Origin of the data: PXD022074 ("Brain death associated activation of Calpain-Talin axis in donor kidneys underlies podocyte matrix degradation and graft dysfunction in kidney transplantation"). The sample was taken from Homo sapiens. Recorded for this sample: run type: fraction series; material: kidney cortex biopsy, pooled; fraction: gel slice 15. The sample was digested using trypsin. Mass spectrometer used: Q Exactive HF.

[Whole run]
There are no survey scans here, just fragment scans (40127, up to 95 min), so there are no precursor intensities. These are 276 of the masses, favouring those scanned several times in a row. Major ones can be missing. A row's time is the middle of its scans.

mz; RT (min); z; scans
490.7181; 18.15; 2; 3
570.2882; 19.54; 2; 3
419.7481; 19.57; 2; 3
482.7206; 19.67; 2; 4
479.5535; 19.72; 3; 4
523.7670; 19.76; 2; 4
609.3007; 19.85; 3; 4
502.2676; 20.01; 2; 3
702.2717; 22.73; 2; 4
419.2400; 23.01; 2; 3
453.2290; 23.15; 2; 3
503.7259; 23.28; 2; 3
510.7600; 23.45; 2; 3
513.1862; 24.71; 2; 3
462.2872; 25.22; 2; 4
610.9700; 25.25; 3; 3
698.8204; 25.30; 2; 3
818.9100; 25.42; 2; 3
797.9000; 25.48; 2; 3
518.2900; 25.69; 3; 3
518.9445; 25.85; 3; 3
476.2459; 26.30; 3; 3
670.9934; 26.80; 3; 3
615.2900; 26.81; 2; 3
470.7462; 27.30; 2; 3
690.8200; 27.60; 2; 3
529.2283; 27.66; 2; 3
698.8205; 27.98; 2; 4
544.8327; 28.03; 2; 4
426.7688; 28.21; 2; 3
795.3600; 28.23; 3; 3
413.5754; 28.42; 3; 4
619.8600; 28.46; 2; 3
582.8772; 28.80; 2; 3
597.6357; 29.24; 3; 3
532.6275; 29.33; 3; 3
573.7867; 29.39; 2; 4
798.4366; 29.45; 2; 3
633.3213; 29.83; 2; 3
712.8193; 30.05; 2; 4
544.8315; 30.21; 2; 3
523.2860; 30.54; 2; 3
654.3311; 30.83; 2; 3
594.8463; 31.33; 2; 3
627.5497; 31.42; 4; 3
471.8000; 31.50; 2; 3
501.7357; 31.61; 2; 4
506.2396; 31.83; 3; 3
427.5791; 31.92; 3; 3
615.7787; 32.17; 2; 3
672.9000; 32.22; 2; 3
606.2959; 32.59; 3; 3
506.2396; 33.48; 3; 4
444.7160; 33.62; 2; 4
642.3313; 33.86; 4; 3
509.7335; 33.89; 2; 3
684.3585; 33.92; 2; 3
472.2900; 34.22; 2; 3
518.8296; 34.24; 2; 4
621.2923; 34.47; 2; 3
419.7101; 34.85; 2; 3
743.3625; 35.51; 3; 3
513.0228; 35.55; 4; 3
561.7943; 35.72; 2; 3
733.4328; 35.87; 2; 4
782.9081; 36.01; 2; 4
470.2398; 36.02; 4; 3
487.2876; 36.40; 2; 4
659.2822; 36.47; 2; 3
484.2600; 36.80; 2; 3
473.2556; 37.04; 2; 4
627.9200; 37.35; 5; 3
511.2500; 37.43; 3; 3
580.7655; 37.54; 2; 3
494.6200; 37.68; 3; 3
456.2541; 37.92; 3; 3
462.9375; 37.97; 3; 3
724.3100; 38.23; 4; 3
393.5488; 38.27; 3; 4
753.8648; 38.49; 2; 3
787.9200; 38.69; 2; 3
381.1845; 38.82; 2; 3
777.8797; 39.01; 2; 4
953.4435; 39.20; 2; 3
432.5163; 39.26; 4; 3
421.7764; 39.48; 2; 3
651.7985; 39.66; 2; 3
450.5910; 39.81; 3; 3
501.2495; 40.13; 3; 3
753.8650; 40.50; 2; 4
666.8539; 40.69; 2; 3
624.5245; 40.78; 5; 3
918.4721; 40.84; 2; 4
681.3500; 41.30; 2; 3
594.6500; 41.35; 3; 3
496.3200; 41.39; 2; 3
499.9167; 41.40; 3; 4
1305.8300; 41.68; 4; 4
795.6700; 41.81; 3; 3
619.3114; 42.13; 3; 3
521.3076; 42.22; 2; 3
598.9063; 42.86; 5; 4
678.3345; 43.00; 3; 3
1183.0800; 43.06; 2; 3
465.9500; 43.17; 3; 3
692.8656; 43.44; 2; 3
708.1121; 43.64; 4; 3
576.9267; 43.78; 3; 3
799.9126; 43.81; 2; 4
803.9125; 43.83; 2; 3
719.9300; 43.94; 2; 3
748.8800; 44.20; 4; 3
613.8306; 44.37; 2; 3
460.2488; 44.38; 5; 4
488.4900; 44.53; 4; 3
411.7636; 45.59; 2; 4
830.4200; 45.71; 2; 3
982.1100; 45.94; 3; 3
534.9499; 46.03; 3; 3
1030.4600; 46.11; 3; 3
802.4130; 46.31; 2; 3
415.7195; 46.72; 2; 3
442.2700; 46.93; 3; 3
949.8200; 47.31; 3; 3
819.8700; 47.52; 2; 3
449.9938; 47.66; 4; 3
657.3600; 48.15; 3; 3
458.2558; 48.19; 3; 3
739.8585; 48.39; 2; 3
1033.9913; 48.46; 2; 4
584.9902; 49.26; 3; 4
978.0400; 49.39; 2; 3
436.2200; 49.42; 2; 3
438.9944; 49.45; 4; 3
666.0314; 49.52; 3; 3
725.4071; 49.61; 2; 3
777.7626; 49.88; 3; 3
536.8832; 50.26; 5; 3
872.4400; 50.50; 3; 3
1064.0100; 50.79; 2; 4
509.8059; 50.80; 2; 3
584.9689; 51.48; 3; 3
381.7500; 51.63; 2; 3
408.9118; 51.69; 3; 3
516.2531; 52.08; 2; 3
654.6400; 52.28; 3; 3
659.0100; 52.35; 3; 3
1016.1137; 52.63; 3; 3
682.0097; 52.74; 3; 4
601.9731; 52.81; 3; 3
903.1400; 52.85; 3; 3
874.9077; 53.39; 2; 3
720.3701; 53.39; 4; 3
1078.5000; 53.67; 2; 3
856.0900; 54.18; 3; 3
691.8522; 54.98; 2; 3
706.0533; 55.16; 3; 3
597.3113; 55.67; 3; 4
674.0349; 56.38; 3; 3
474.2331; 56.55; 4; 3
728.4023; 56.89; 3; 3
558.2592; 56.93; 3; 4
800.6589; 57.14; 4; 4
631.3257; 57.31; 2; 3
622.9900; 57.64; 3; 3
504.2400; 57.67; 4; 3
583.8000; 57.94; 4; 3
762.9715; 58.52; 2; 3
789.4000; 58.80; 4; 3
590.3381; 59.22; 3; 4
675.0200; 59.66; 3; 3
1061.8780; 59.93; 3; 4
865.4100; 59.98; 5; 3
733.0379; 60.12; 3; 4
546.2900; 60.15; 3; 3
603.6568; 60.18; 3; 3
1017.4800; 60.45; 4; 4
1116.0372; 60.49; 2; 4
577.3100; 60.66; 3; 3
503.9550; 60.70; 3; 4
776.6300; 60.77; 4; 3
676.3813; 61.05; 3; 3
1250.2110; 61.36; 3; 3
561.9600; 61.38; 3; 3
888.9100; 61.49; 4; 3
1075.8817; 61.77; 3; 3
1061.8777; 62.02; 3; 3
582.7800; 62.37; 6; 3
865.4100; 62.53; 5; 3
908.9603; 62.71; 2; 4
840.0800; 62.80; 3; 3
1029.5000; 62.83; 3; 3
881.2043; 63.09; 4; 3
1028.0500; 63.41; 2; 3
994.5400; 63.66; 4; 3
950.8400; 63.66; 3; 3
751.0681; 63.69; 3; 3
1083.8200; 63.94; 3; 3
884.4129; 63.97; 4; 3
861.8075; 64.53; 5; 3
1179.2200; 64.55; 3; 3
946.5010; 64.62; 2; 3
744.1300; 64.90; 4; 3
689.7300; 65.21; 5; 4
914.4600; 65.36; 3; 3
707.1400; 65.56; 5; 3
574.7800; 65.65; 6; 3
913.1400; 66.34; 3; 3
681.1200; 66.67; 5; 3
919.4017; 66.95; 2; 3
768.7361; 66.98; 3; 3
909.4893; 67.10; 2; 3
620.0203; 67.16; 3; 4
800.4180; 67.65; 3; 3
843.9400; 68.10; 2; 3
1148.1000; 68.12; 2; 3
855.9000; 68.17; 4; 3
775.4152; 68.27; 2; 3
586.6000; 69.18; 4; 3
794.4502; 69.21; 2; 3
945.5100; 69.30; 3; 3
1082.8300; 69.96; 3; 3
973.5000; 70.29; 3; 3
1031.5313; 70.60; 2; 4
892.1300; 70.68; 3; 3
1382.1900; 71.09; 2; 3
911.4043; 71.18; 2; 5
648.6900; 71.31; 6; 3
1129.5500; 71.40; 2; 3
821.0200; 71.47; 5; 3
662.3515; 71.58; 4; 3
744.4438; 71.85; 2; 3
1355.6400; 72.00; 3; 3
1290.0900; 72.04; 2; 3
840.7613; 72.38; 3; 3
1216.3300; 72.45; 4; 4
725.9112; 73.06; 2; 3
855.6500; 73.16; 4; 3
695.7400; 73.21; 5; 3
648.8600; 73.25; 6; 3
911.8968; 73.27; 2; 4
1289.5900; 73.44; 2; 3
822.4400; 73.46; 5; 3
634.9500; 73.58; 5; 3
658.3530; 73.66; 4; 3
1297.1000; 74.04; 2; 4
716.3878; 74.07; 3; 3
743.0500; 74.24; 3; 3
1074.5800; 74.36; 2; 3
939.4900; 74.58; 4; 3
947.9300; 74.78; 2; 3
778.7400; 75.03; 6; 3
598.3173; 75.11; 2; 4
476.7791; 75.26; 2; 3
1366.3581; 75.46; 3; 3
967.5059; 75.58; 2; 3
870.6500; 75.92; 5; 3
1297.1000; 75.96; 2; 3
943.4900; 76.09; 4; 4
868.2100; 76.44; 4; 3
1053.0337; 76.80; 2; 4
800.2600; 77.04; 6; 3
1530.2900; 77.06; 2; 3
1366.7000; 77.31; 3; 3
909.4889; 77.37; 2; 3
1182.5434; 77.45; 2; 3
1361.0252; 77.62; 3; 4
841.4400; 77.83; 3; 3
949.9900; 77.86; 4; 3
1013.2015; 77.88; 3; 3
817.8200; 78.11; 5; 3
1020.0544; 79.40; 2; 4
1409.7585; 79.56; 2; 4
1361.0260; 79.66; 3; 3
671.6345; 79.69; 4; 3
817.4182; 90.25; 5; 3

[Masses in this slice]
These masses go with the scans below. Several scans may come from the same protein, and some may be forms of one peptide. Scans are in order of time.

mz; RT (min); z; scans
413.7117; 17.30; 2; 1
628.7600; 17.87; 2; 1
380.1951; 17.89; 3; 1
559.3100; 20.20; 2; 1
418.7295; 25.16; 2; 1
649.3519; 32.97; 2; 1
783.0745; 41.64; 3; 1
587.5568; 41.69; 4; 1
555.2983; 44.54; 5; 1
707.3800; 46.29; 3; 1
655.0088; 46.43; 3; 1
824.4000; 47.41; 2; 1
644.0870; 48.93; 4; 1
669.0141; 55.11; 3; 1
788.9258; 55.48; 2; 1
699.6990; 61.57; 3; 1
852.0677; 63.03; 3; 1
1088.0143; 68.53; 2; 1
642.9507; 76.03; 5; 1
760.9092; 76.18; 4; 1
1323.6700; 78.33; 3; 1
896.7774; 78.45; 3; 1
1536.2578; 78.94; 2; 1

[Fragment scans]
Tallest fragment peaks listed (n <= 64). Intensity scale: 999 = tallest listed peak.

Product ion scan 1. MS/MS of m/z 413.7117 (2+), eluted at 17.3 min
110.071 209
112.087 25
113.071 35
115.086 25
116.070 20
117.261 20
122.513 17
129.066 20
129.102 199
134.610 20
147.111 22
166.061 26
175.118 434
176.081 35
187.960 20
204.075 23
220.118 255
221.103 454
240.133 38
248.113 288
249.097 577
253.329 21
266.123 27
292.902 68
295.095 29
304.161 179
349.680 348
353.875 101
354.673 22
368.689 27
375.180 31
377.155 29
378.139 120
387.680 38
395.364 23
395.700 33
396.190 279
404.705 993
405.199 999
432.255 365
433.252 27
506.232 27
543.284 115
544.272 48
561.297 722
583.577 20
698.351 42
Leading candidate: QHDITGR
Estimated confidence: more likely than not, 65%
Source protein: Sterile alpha motif domain-containing protein 12 (SAMD12, Q8N8I0), if the peptide is right
Annotation: 405.199 (p-NH3++); 404.705 (p-H2O++); 561.297 (y5); 249.097 (b2-NH3); 175.118 (y1); 349.680 (y6++); 248.113 (b2-H2O); 110.071 (H immonium); 543.284 (y5-H2O); 544.272 (y5-NH3); 698.351 (y6); 266.123 (b2); 112.087 (R-NH3 immonium)

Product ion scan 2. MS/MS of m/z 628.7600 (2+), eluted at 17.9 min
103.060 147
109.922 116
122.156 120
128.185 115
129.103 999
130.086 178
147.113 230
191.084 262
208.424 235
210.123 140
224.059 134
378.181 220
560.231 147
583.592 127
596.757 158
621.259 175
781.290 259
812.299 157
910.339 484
Leading candidate: M(ox)AKEC(cam)GADC(cam)AK
Estimated confidence: almost certain, 99%
Source protein: N-acetylneuraminate-9-phosphate synthase (NANS, Q9NR45)
Annotation: 129.103 (y1-H2O); 910.339 (y8); 191.084 (a2); 781.290 (y7); 147.113 (y1); 378.181 (y3); 130.086 (y1-NH3); 621.259 (y6); 596.757 (p-CH4SO++)

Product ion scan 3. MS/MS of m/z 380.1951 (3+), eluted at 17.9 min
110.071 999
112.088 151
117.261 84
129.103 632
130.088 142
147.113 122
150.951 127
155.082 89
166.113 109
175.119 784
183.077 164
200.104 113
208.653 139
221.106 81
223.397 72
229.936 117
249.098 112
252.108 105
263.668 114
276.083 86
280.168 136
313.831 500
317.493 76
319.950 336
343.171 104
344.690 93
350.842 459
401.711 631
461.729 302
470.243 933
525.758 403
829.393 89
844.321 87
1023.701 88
Leading candidate: AQHNEVERR
Estimated confidence: almost certain, 99%
Source protein: Upstream stimulatory factor 1 (USF1, P22415) (or a close relative)
Annotation: 110.071 (H immonium); 470.243 (y7++); 175.119 (y1); 401.711 (y6++); 313.831 (y7+++); 525.758 (y8-NH3++); 461.729 (y7-NH3++); 183.077 (b2-NH3); 112.088 (R-NH3 immonium); 280.168 (y4++); 200.104 (b2); 166.113 (y2++); 252.108 (int. HN); 344.690 (y5++)

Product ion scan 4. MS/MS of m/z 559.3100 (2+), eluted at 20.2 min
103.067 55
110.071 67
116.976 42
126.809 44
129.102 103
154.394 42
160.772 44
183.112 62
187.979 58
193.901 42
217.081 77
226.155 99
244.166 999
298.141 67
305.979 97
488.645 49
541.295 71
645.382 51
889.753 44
Leading candidate: KNFDRNVPK
Estimated confidence: about even, 50%
Source protein: Enkurin (ENKUR, Q8TC29), if the peptide is right
Annotation: 244.166 (y2); 129.102 (y1-H2O); 226.155 (y2-H2O)

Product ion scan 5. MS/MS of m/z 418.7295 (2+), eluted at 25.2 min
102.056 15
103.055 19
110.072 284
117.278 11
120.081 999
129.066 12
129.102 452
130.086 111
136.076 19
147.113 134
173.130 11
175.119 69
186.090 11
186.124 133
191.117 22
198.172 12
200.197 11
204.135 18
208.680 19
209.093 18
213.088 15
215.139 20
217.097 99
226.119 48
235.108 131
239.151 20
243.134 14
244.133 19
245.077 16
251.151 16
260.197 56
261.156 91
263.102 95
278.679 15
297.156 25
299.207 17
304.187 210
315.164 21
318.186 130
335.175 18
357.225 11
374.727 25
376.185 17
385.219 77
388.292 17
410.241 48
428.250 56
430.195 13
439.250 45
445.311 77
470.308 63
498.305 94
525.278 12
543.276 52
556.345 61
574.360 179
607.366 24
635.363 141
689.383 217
Leading candidate: FDEGKLK
Estimated confidence: almost certain, 99%
Source protein: Calponin-3 (CNN3, Q15417)
Annotation: 120.081 (F immonium); 129.102 (y1-H2O); 689.383 (y6); 574.360 (y5); 147.113 (y1); 186.124 (int. GK); 235.108 (a2); 130.086 (y1-NH3); 263.102 (b2); 445.311 (y4); 556.345 (y5-H2O); 260.197 (y2); 428.250 (int. EGKL); 297.156 (int. EGK-H2O); 315.164 (int. EGK); 299.207 (int. GKL); 388.292 (y3); 245.077 (int. DE); 278.679 (y5-H2O++); 102.056 (E immonium); 430.195 (int. DEGK)

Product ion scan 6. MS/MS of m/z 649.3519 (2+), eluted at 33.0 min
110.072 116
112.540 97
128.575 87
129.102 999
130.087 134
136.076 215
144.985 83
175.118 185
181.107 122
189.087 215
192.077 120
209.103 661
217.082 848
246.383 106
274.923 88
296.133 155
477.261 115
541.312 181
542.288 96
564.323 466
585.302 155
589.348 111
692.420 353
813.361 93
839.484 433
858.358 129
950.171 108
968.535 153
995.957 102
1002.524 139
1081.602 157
Leading candidate: SELEFKFNRK
Estimated confidence: almost certain, 99%
Source protein: N-acetylneuraminate-9-phosphate synthase (NANS, Q9NR45)
Annotation: 129.102 (y1-H2O); 217.082 (b2); 564.323 (y4); 839.484 (y6); 692.420 (y5); 189.087 (a2); 541.312 (y8++); 1081.602 (y8); 968.535 (y7); 130.087 (y1-NH3)

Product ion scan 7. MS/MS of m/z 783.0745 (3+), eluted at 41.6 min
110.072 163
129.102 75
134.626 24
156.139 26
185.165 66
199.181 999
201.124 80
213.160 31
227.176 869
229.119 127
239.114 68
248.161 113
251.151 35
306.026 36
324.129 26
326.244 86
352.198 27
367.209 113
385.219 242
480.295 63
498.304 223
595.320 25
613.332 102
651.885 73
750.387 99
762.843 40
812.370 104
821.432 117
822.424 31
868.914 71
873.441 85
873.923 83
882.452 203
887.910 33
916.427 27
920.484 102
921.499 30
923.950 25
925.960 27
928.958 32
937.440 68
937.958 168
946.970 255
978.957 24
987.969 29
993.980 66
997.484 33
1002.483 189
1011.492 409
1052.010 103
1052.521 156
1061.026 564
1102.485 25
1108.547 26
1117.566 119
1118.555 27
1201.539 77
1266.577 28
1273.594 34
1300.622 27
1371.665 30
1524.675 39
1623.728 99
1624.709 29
Leading candidate: LLVEEGC(cam)EDRILVAHDIHTK
Estimated confidence: almost certain, 99%
Source protein: N-acetyltaurine hydrolase (PTER, Q96BW5)
Annotation: 199.181 (a2); 227.176 (b2); 1061.026 (y18++); 1011.492 (y17++); 946.970 (y16++); 385.219 (y3); 498.304 (y4); 882.452 (y15++); 1002.483 (y17-H2O++); 937.958 (y16-H2O++); 110.072 (H immonium); 1052.521 (y18-NH3++); 229.119 (int. VE); 1117.566 (y19++); 821.432 (y7); 248.161 (y2); 367.209 (y3-H2O); 1052.010 (y18-H2O++); 613.332 (y5); 920.484 (y8); 750.387 (y6); 326.244 (b3); 873.441 (y15-H2O++); 873.923 (y15-NH3++); 201.124 (int. VE-CO); 1201.539 (b10); 129.102 (y1-H2O); 651.885 (y11++); 239.114 (int. HT); 185.165 (int. LV-CO); 480.295 (y4-H2O); 251.151 (int. IH); 213.160 (int. LV); 352.198 (int. IHT); 1108.547 (y19-H2O++); 324.129 (int. AHD); 595.320 (y5-H2O)

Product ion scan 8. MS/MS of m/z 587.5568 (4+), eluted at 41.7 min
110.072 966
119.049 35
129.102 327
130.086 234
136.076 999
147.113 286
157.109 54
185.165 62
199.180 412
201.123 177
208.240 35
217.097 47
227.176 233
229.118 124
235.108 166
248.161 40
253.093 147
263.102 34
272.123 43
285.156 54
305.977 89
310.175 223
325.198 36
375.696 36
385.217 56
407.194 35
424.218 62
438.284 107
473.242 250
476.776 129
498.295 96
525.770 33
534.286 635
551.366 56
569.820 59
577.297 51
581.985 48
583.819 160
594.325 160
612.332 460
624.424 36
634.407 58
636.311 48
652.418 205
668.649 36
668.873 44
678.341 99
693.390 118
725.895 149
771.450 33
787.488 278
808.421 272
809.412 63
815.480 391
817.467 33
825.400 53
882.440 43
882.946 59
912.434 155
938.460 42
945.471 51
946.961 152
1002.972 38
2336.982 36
Same neutral mass as scan 7, at another charge and at about the same time. Shared peaks include scan 7's b2, y2, y3, y4, y15++ and y16++.
Leading candidate: LLVEEGC(cam)EDRILVAHDIHTK
Estimated confidence: highly likely, 90%
Source protein: N-acetyltaurine hydrolase (PTER, Q96BW5)
Annotation: 110.072 (H immonium); 199.180 (a2); 129.102 (y1-H2O); 147.113 (y1); 130.086 (y1-NH3); 227.176 (b2); 946.961 (y16++); 498.295 (y4); 882.946 (y15++ iso1); 385.217 (y3); 882.440 (y15++); 938.460 (y16-NH3++); 248.161 (y2); 1002.972 (y17-NH3++); 375.696 (y6++)
Likely co-fragmented peptide: RPAILTYHDVGLNYK (3+), giving 310.175 (y2); 325.198 (b3); 424.218 (y3); 551.366 (b5); 594.325 (y5); 693.390 (y6); 808.421 (y7); 945.471 (y8)

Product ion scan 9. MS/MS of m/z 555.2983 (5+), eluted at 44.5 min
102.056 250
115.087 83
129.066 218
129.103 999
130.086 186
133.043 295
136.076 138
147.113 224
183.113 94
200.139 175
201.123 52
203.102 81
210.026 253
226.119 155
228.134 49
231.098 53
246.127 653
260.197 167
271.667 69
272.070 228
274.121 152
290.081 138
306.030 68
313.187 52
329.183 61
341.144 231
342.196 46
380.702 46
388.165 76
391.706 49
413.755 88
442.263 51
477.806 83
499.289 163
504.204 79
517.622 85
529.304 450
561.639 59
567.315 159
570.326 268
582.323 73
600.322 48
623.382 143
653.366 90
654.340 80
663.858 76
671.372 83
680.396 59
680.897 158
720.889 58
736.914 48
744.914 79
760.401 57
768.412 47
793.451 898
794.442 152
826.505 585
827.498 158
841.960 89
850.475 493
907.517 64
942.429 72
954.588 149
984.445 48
Leading candidate: AKELGATEC(cam)INPQDYKKPIQEVLK
Estimated confidence: almost certain, 99%
Source protein: All-trans-retinol dehydrogenase [NAD(+)] ADH1B (ADH1B, P00325) (or a close relative)
Annotation: 129.103 (y1-H2O); 793.451 (y13++); 246.127 (int. C(cam)I-CO); 826.505 (y7); 850.475 (y14++); 529.304 (y13+++); 133.043 (C(cam) immonium); 570.326 (b6); 102.056 (E immonium); 341.144 (int. PQD); 272.070 (int. EC(cam)-H2O); 147.113 (y1); 129.066 (int. GA); 130.086 (y1-NH3); 200.139 (b2); 260.197 (y2); 499.289 (b5); 567.315 (y14+++); 680.897 (y11++); 226.119 (int. PQ); 274.121 (int. C(cam)I); 623.382 (y10++); 290.081 (int. EC(cam)); 136.076 (Y immonium); 183.113 (b2-NH3); 653.366 (b7-H2O); 841.960 (y14-NH3++); 413.755 (y7++); 671.372 (b7); 477.806 (y8++); 203.102 (int. TE-CO); 654.340 (b7-NH3); 388.165 (int. C(cam)IN); 942.429 (b9-H2O); 329.183 (b3); 680.396 (int. PIQEVL); 760.401 (int. PQDYKK); 231.098 (int. TE); 442.263 (b4); 228.134 (int. IN); 391.706 (b8-H2O++)

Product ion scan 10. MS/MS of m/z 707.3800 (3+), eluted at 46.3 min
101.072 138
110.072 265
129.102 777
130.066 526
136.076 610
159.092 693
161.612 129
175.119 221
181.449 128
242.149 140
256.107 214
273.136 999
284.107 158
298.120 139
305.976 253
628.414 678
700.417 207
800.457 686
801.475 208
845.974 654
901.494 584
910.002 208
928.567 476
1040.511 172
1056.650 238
Leading candidate: NWQYQETIKKGDLLLNR picked at isotope +1
Estimated confidence: highly likely, 90%
Not ruled out: N(deam)WQYQETIKKGDLLLNR, less likely, 5%
Source protein: 26S proteasome non-ATPase regulatory subunit 6 (PSMD6, Q15008)
Annotation for the leading candidate: 273.136 (a2); 159.092 (W immonium); 800.457 (y7); 628.414 (y5); 845.974 (y14++); 136.076 (Y immonium); 901.494 (y15-NH3++); 928.567 (y8); 1056.650 (y9); 175.119 (y1); 910.002 (y15++); 700.417 (y12++); 284.107 (b2-NH3); 101.072 (Q immonium)

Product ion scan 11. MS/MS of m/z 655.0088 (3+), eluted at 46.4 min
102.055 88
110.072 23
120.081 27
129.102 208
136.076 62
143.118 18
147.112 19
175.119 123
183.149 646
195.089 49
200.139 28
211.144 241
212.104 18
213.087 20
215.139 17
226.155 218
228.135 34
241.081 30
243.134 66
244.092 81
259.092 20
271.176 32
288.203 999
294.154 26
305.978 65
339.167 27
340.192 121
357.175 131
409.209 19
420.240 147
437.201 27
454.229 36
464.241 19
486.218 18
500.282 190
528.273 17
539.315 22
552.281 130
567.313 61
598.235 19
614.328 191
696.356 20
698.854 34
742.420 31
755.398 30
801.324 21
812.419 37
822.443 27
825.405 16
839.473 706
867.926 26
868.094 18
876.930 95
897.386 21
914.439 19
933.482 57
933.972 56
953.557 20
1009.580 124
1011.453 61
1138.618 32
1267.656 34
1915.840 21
Leading candidate: PLENLEEEGLPKNPDLR
Estimated confidence: almost certain, 99%
Source protein: 26S proteasome non-ATPase regulatory subunit 6 (PSMD6, Q15008)
Annotation: 288.203 (y2); 839.473 (y7); 183.149 (a2); 211.144 (b2); 226.155 (int. PK); 614.328 (y5); 500.282 (y4); 420.240 (y7++); 357.175 (int. LEN); 552.281 (int. PKNPD); 1009.580 (y9); 175.119 (y1); 102.055 (E immonium); 244.092 (int. EN); 243.134 (int. LE); 1011.453 (b9); 567.313 (b5); 933.482 (y16++); 812.419 (y14++); 454.229 (b4); 228.135 (int. NL); 698.854 (y12++); 1267.656 (y11); 271.176 (y2-NH3); 1138.618 (y10); 742.420 (y6); 755.398 (y13++); 241.081 (int. EE-H2O); 200.139 (int. NL-CO); 822.443 (y7-NH3); 339.167 (int. LEN-H2O); 437.201 (b4-NH3); 539.315 (a5); 259.092 (int. EE); 696.356 (b6); 213.087 (int. PD); 486.218 (int. ENLE); 212.104 (int. NP); 215.139 (int. LE-CO); 825.405 (b7)

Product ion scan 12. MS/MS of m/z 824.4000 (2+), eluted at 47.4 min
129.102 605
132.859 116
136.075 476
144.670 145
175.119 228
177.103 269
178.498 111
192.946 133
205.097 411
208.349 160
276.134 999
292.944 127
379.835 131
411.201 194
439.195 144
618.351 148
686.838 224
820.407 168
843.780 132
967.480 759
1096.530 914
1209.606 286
Leading candidate: GFAYIEFSDKESVR
Estimated confidence: highly likely, 90%
Source protein: Polyadenylate-binding protein 2 (PABPN1, Q86U42) (or a close relative)
Annotation: 276.134 (b3); 1096.530 (y9); 967.480 (y8); 136.075 (Y immonium); 205.097 (b2); 1209.606 (y10); 177.103 (a2); 175.119 (y1); 686.838 (y11++); 411.201 (a4); 820.407 (y7); 618.351 (y5); 439.195 (b4)

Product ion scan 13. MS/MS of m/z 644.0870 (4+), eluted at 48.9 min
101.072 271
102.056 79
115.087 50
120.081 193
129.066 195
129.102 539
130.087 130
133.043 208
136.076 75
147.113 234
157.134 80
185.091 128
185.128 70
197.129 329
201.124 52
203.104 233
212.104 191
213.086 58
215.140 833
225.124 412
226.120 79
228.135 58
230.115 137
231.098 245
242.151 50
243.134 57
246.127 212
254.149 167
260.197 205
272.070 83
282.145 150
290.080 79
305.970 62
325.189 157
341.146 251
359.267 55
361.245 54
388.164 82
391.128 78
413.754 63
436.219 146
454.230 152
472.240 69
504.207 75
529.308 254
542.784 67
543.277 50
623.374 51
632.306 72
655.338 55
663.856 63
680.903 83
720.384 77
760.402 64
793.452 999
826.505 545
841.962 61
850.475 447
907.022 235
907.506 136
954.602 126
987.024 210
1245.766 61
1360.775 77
Relative to scan 9, the neutral mass is about 199.14 Da lighter. The peaks in common include that scan's y2, y7, y7++, y10++, y11++, y13++, y13+++ and y14++. Shifted by that mass: scan 9's b4 to 243.134 (b2 here), b7 to 472.240 (b5 here).
Leading candidate: ELGATEC(cam)INPQDYKKPIQEVLK
Estimated confidence: almost certain, 99%
Source protein: All-trans-retinol dehydrogenase [NAD(+)] ADH1B (ADH1B, P00325) (or a close relative)
Annotation: 793.452 (y13++); 215.140 (a2); 826.505 (y7); 129.102 (y1-H2O); 850.475 (y14++); 225.124 (b2-H2O); 101.072 (Q immonium); 529.308 (y13+++); 341.146 (int. PQD); 231.098 (int. TE); 907.022 (y15++); 147.113 (y1); 203.104 (int. TE-CO); 987.024 (y16++); 133.043 (C(cam) immonium); 260.197 (y2); 129.066 (int. GA); 212.104 (int. NP); 325.189 (int. INP); 454.230 (b5-H2O); 282.145 (b3-H2O); 230.115 (int. GAT); 130.087 (y1-NH3); 954.602 (y8); 272.070 (int. EC(cam)-H2O); 680.903 (y11++); 388.164 (int. C(cam)IN); 102.056 (a1); 290.080 (int. EC(cam)); 226.120 (int. PQ); 391.128 (int. TEC(cam)); 1360.775 (y11); 136.076 (Y immonium); 504.207 (int. PQDY); 632.306 (int. PQDYK); 472.240 (b5); 760.402 (int. PQDYKK); 413.754 (y7++); 841.962 (y14-NH3++); 1245.766 (y10); 213.086 (int. TE-H2O); 228.135 (int. IN); 243.134 (b2); 359.267 (y3); 623.374 (y10++); 242.151 (int. IQ)

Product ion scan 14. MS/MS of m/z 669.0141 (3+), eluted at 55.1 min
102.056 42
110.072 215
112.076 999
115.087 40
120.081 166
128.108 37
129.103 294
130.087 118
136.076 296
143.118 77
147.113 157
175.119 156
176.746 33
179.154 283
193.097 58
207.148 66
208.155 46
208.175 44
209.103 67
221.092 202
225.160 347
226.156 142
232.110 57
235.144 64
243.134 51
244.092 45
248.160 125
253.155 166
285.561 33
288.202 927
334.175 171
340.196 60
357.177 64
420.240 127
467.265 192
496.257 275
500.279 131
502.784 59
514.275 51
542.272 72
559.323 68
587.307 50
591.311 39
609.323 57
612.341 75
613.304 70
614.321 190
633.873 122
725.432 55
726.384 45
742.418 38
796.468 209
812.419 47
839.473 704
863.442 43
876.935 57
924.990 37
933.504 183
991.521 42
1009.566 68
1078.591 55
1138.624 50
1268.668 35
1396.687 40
Against scan 11, the neutral mass is about 42.02 Da heavier. Recurring here: scan 11's y4, y5, y6, y7, y7++, y9, y10 and y14++. Shifted by that mass: that scan's b2 to 253.155, b5 to 609.323.
Leading candidate: (ac)-PLENLEEEGLPKNPDLR
Estimated confidence: almost certain, 99%
Source protein: 26S proteasome non-ATPase regulatory subunit 6 (PSMD6, Q15008)
Annotation: 112.076 (a1); 288.202 (y2); 839.473 (y7); 225.160 (a2); 614.321 (y5); 253.155 (b2); 175.119 (y1); 226.156 (int. PK); 500.279 (y4); 420.240 (y7++); 1009.566 (y9); 357.177 (int. LEN); 235.144 (b2-H2O); 340.196 (int. PKN); 609.323 (b5); 876.935 (y15++); 243.134 (int. LE); 1138.624 (y10); 812.419 (y14++); 244.092 (int. EN); 102.056 (E immonium); 1396.687 (y12); 591.311 (b5-H2O); 742.418 (y6)

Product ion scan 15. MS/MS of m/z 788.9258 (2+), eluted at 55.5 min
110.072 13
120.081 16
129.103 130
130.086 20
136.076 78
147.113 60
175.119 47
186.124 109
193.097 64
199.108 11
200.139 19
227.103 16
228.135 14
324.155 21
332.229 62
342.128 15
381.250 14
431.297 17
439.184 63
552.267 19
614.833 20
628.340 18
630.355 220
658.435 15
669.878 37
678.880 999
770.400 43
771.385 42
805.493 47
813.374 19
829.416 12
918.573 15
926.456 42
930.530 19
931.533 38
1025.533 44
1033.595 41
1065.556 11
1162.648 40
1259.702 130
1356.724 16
Leading candidate: GYPPEDIFNLVGKK
Estimated confidence: almost certain, 99%
Source protein: N-acetylneuraminate-9-phosphate synthase (NANS, Q9NR45)
Annotation: 678.880 (y12++); 630.355 (y11++); 1259.702 (y11); 129.103 (y1-H2O); 186.124 (int. GK); 136.076 (Y immonium); 193.097 (a2); 439.184 (int. PPED); 332.229 (y3); 147.113 (y1); 805.493 (y7); 1033.595 (y9); 1162.648 (y10); 669.878 (y12-H2O++); 324.155 (int. PPE); 130.086 (y1-NH3); 200.139 (int. NL-CO); 552.267 (int. PPEDI); 431.297 (y4); 227.103 (int. PE); 120.081 (F immonium); 918.573 (y8); 342.128 (int. PED); 228.135 (int. NL); 199.108 (int. PE-CO)

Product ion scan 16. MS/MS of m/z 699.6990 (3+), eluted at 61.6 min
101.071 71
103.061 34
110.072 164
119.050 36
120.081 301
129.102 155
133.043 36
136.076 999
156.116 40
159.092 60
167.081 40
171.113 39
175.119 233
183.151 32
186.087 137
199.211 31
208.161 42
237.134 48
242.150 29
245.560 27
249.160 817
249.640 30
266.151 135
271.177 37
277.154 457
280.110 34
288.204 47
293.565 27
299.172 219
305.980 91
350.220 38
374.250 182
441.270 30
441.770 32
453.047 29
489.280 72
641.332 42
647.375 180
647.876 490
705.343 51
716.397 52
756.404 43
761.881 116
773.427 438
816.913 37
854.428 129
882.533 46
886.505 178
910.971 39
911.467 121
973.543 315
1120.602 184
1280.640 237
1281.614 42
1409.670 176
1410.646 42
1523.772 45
Leading candidate: IYLGQLEC(cam)FSLGNLDAKR
Estimated confidence: almost certain, 99%
Source protein: GDP-mannose 4,6 dehydratase (GMDS, O60547)
Annotation: 136.076 (Y immonium); 249.160 (a2); 277.154 (b2); 773.427 (y7); 973.543 (y9); 120.081 (F immonium); 1280.640 (y11); 175.119 (y1); 299.172 (int. LGQ); 1120.602 (y10); 374.250 (y3); 886.505 (y8); 1409.670 (y12); 186.087 (int. GQ); 854.428 (y15++); 761.881 (y13++); 489.280 (y4); 101.071 (Q immonium); 716.397 (y6); 705.343 (y12++); 756.404 (y7-NH3); 910.971 (y16++); 171.113 (int. LG); 816.913 (y14-H2O++); 133.043 (C(cam) immonium); 242.150 (int. QL)

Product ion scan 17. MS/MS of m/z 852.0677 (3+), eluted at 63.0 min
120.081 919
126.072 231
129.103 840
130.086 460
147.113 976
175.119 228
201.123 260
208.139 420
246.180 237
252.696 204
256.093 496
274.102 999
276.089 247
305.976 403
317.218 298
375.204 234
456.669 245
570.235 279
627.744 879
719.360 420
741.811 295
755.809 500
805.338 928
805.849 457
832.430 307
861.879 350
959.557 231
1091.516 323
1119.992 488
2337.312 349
Leading candidate: no peptide assigned

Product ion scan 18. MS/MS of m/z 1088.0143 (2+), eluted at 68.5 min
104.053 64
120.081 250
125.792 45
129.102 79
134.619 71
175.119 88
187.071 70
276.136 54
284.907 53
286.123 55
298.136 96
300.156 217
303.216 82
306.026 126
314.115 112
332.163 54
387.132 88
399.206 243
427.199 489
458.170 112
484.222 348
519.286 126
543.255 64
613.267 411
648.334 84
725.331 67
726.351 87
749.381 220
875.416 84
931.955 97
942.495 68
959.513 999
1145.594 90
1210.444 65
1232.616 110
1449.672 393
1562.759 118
Leading candidate: C(pyrocam)GIIGEIGC(cam)SWPLTESERK
Estimated confidence: more likely than not, 70%
Source protein: N-acetyltaurine hydrolase (PTER, Q96BW5), if the peptide is right
Annotation: 959.513 (y8); 427.199 (b4); 613.267 (b6); 1449.672 (y12); 484.222 (b5); 399.206 (a4); 749.381 (y6); 300.156 (int. IGE); 519.286 (y4); 1562.759 (y13); 314.115 (b3); 1232.616 (y10); 1145.594 (y9); 726.351 (b7); 648.334 (y5); 303.216 (y2); 129.102 (y1-H2O); 187.071 (int. GE); 942.495 (y8-NH3); 725.331 (y12++); 286.123 (a3)

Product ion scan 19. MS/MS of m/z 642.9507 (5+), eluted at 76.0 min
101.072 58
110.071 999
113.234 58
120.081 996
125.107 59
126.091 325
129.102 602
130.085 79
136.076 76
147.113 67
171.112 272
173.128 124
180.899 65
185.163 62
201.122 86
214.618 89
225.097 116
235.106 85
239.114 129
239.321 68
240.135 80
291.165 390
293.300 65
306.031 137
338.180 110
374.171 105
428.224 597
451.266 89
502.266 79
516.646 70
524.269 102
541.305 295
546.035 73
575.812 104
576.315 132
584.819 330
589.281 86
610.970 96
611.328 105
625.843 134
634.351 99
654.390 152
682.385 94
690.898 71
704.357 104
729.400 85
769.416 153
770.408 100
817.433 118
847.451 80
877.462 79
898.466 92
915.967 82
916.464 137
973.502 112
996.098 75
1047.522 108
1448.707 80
Leading candidate: (ac)-KFSLDALITHVLPFEKINEGFDLLHSGK
Estimated confidence: more likely than not, 80%
Source protein: All-trans-retinol dehydrogenase [NAD(+)] ADH1B (ADH1B, P00325) (or a close relative), if the peptide is right
Annotation: 110.071 (H immonium); 120.081 (F immonium); 129.102 (y1-H2O); 428.224 (y4); 291.165 (y3); 584.819 (b10++); 541.305 (y5); 171.112 (b1); 769.416 (y7); 654.390 (y6); 916.464 (y16++ iso1); 625.843 (b11-NH3++); 576.315 (b10-H2O++ iso1); 239.114 (int. TH); 173.128 (int. SL-CO); 817.433 (b7); 225.097 (int. HS); 973.502 (y9); 338.180 (int. THV); 374.171 (int. PFE); 575.812 (b10-H2O++); 704.357 (b6); 634.351 (b11++); 682.385 (b12-NH3++); 898.466 (y24+++); 451.266 (int. ITHV); 214.618 (y4++); 201.122 (int. SL); 235.106 (int. FS); 915.967 (y16++); 502.266 (int. PFEK); 130.085 (y1-NH3); 690.898 (b12++); 147.113 (y1)

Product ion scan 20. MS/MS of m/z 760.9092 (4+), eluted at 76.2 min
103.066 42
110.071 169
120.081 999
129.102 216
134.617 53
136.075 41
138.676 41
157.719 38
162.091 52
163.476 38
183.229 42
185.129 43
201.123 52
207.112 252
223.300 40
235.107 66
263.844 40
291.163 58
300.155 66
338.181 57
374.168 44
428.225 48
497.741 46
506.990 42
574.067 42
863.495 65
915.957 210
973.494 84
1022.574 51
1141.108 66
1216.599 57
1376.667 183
Leading candidate: FSLDALITHVLPFEKINEGFDLLHSGK
Estimated confidence: highly likely, 90%
Source protein: All-trans-retinol dehydrogenase [NAD(+)] ADH1B (ADH1B, P00325) (or a close relative)
Annotation: 120.081 (F immonium); 207.112 (a2); 129.102 (y1-H2O); 915.957 (y16++); 110.071 (H immonium); 973.494 (y9); 300.155 (int. LDA); 235.107 (b2); 1141.108 (y20++); 291.163 (y3); 338.181 (int. THV); 1216.599 (y11); 201.123 (int. SL); 428.225 (y4); 374.168 (int. PFE); 185.129 (int. AL)

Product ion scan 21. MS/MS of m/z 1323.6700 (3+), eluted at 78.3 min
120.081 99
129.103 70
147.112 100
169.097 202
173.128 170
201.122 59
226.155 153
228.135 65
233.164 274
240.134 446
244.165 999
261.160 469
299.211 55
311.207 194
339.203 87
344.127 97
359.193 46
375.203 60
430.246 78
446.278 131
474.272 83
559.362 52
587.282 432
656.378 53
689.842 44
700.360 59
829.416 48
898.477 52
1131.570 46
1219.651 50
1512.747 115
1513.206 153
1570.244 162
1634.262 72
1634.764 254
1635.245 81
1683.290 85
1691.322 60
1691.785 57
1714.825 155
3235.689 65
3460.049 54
Leading candidate: IFVGGLNPEATEEKIREYFGEFGEIEAIELPMDPK picked at isotope +1
Estimated confidence: highly likely, 85%
Not ruled out: IFVGGLN(deam)PEATEEKIREYFGEFGEIEAIELPMDPK, less likely, 5%
Source protein: a variant or close relative of Heterogeneous nuclear ribonucleoprotein A/B (HNRNPAB, Q99729)
Annotation for the leading candidate: 244.165 (y2); 261.160 (b2); 587.282 (y5); 233.164 (a2); 1634.764 (y28++ iso1); 226.155 (y2-H2O); 446.278 (a5); 1512.747 (y26-NH3++); 147.112 (y1); 120.081 (F immonium); 344.127 (int. PMD); 474.272 (b5); 1634.262 (y28++); 129.103 (y1-H2O); 228.135 (int. LN); 1691.322 (b30++); 700.360 (y6); 829.416 (y7); 359.193 (y3)

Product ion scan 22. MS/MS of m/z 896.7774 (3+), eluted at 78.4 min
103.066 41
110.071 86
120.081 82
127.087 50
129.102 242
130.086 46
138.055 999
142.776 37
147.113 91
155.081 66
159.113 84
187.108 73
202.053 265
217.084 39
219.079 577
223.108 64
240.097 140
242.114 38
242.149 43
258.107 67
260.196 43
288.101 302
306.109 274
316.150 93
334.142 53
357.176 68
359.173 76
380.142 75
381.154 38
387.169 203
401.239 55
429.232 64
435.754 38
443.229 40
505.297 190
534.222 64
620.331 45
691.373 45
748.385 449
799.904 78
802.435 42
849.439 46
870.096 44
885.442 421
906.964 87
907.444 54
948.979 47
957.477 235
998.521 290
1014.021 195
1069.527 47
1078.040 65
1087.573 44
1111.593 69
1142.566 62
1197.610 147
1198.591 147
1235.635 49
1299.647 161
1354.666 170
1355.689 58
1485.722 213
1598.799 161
Leading candidate: AM(ox)SVEQLTDVLMNEILHGADGTSIK
Estimated confidence: almost certain, 99%
Source protein: N-acetyltaurine hydrolase (PTER, Q96BW5)
Annotation: 219.079 (b2); 748.385 (y8); 885.442 (y9); 288.101 (b3-H2O); 998.521 (y10); 306.109 (b3); 129.102 (y1-H2O); 957.477 (y18++); 1485.722 (y14); 387.169 (b4-H2O); 1014.021 (y19++); 505.297 (y5); 1598.799 (y15); 240.097 (int. EQ-H2O); 316.150 (int. SVE); 147.113 (y1); 906.964 (y17++); 110.071 (H immonium); 159.113 (int. SV-CO); 799.904 (y15++); 359.173 (int. LMN); 187.108 (int. SV); 1111.593 (y11); 357.176 (int. VEQ); 258.107 (int. EQ); 155.081 (b2-CH4SO); 1078.040 (y20++); 534.222 (b5); 429.232 (int. LTDV); 1142.566 (y21++); 334.142 (int. M(ox)SV); 1235.635 (y23++); 948.979 (y18-NH3++); 1069.527 (y20-NH3++); 849.439 (y16++); 130.086 (y1-NH3); 691.373 (y7); 620.331 (y6); 260.196 (y2); 242.149 (int. QL); 443.229 (y9++); 242.114 (b3-CH4SO)

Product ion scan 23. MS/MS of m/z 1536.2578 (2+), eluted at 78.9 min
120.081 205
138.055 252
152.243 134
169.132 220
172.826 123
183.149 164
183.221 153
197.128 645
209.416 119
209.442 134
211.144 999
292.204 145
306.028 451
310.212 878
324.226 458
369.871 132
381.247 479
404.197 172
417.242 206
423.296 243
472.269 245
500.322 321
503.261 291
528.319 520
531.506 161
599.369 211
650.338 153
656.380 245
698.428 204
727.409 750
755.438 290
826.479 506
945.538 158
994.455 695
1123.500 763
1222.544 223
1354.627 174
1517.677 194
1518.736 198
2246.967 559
Leading candidate: VPLIGFAGAPWTLMTYMVEGGGSSTMAQAK
Estimated confidence: highly likely, 90%
Source protein: Uroporphyrinogen decarboxylase (UROD, P06132)
Annotation: 310.212 (b3); 1123.500 (y12); 994.455 (y11); 197.128 (b2); 528.319 (int. PLIGF); 826.479 (b9); 381.247 (int. PLIG); 324.226 (int. PLI); 755.438 (b8); 423.296 (b4); 169.132 (a2); 417.242 (y4); 120.081 (F immonium); 698.428 (b7); 292.204 (b3-H2O)

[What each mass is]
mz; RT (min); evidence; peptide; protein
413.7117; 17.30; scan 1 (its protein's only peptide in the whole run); QHDITGR (uncertain); SAMD12, if the peptide is right (rests on one peptide)
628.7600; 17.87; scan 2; M(ox)AKEC(cam)GADC(cam)AK; NANS
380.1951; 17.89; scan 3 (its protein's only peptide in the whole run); AQHNEVERR; USF1 (or a close relative) (rests on one peptide)
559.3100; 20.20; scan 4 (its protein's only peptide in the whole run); KNFDRNVPK (uncertain); ENKUR, if the peptide is right (rests on one peptide)
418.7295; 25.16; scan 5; FDEGKLK; CNN3
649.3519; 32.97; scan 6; SELEFKFNRK; NANS
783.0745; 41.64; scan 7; LLVEEGC(cam)EDRILVAHDIHTK; PTER
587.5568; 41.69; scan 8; LLVEEGC(cam)EDRILVAHDIHTK; PTER
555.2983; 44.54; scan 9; AKELGATEC(cam)INPQDYKKPIQEVLK; ADH1B (or a close relative)
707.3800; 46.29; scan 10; NWQYQETIKKGDLLLNR picked at isotope +1; PSMD6
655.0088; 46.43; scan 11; PLENLEEEGLPKNPDLR; PSMD6
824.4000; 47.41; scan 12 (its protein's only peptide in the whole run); GFAYIEFSDKESVR; PABPN1 (or a close relative) (rests on one peptide)
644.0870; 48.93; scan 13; ELGATEC(cam)INPQDYKKPIQEVLK; ADH1B (or a close relative)
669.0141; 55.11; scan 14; (ac)-PLENLEEEGLPKNPDLR; PSMD6
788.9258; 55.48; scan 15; GYPPEDIFNLVGKK; NANS
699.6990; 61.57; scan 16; IYLGQLEC(cam)FSLGNLDAKR; GMDS
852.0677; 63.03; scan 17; unassigned; -
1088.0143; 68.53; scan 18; C(pyrocam)GIIGEIGC(cam)SWPLTESERK (uncertain); PTER, if the peptide is right
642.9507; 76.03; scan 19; (ac)-KFSLDALITHVLPFEKINEGFDLLHSGK (uncertain); ADH1B (or a close relative), if the peptide is right
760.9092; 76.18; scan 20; FSLDALITHVLPFEKINEGFDLLHSGK; ADH1B (or a close relative)
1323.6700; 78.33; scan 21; IFVGGLNPEATEEKIREYFGEFGEIEAIELPMDPK picked at isotope +1; a variant or close relative of HNRNPAB
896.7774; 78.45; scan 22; AM(ox)SVEQLTDVLMNEILHGADGTSIK; PTER
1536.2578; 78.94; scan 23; VPLIGFAGAPWTLMTYMVEGGGSSTMAQAK; UROD

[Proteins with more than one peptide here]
- Scans 2, 6 and 15: 3 peptides of N-acetylneuraminate-9-phosphate synthase (NANS, Q9NR45). These scans cover residues 42-52, 56-65 and 321-334 of its 359 residues.
- Scans 7, 8 and 22: 2 peptides of N-acetyltaurine hydrolase (PTER, Q96BW5). These scans cover residues 139-163 and 283-302 of its 349 residues. Scan 18 may belong here too.
- Scans 9, 13 and 20: 3 peptides of All-trans-retinol dehydrogenase [NAD(+)] ADH1B (ADH1B, P00325). These scans cover residues 233-256 and 341-367 of its 375 residues. Each could also come from a close relative. Scan 19 may belong here too.
- Scans 10, 11 and 14: 2 peptides of 26S proteasome non-ATPase regulatory subunit 6 (PSMD6, Q15008). These scans cover residues 2-18 and 363-379 of its 389 residues.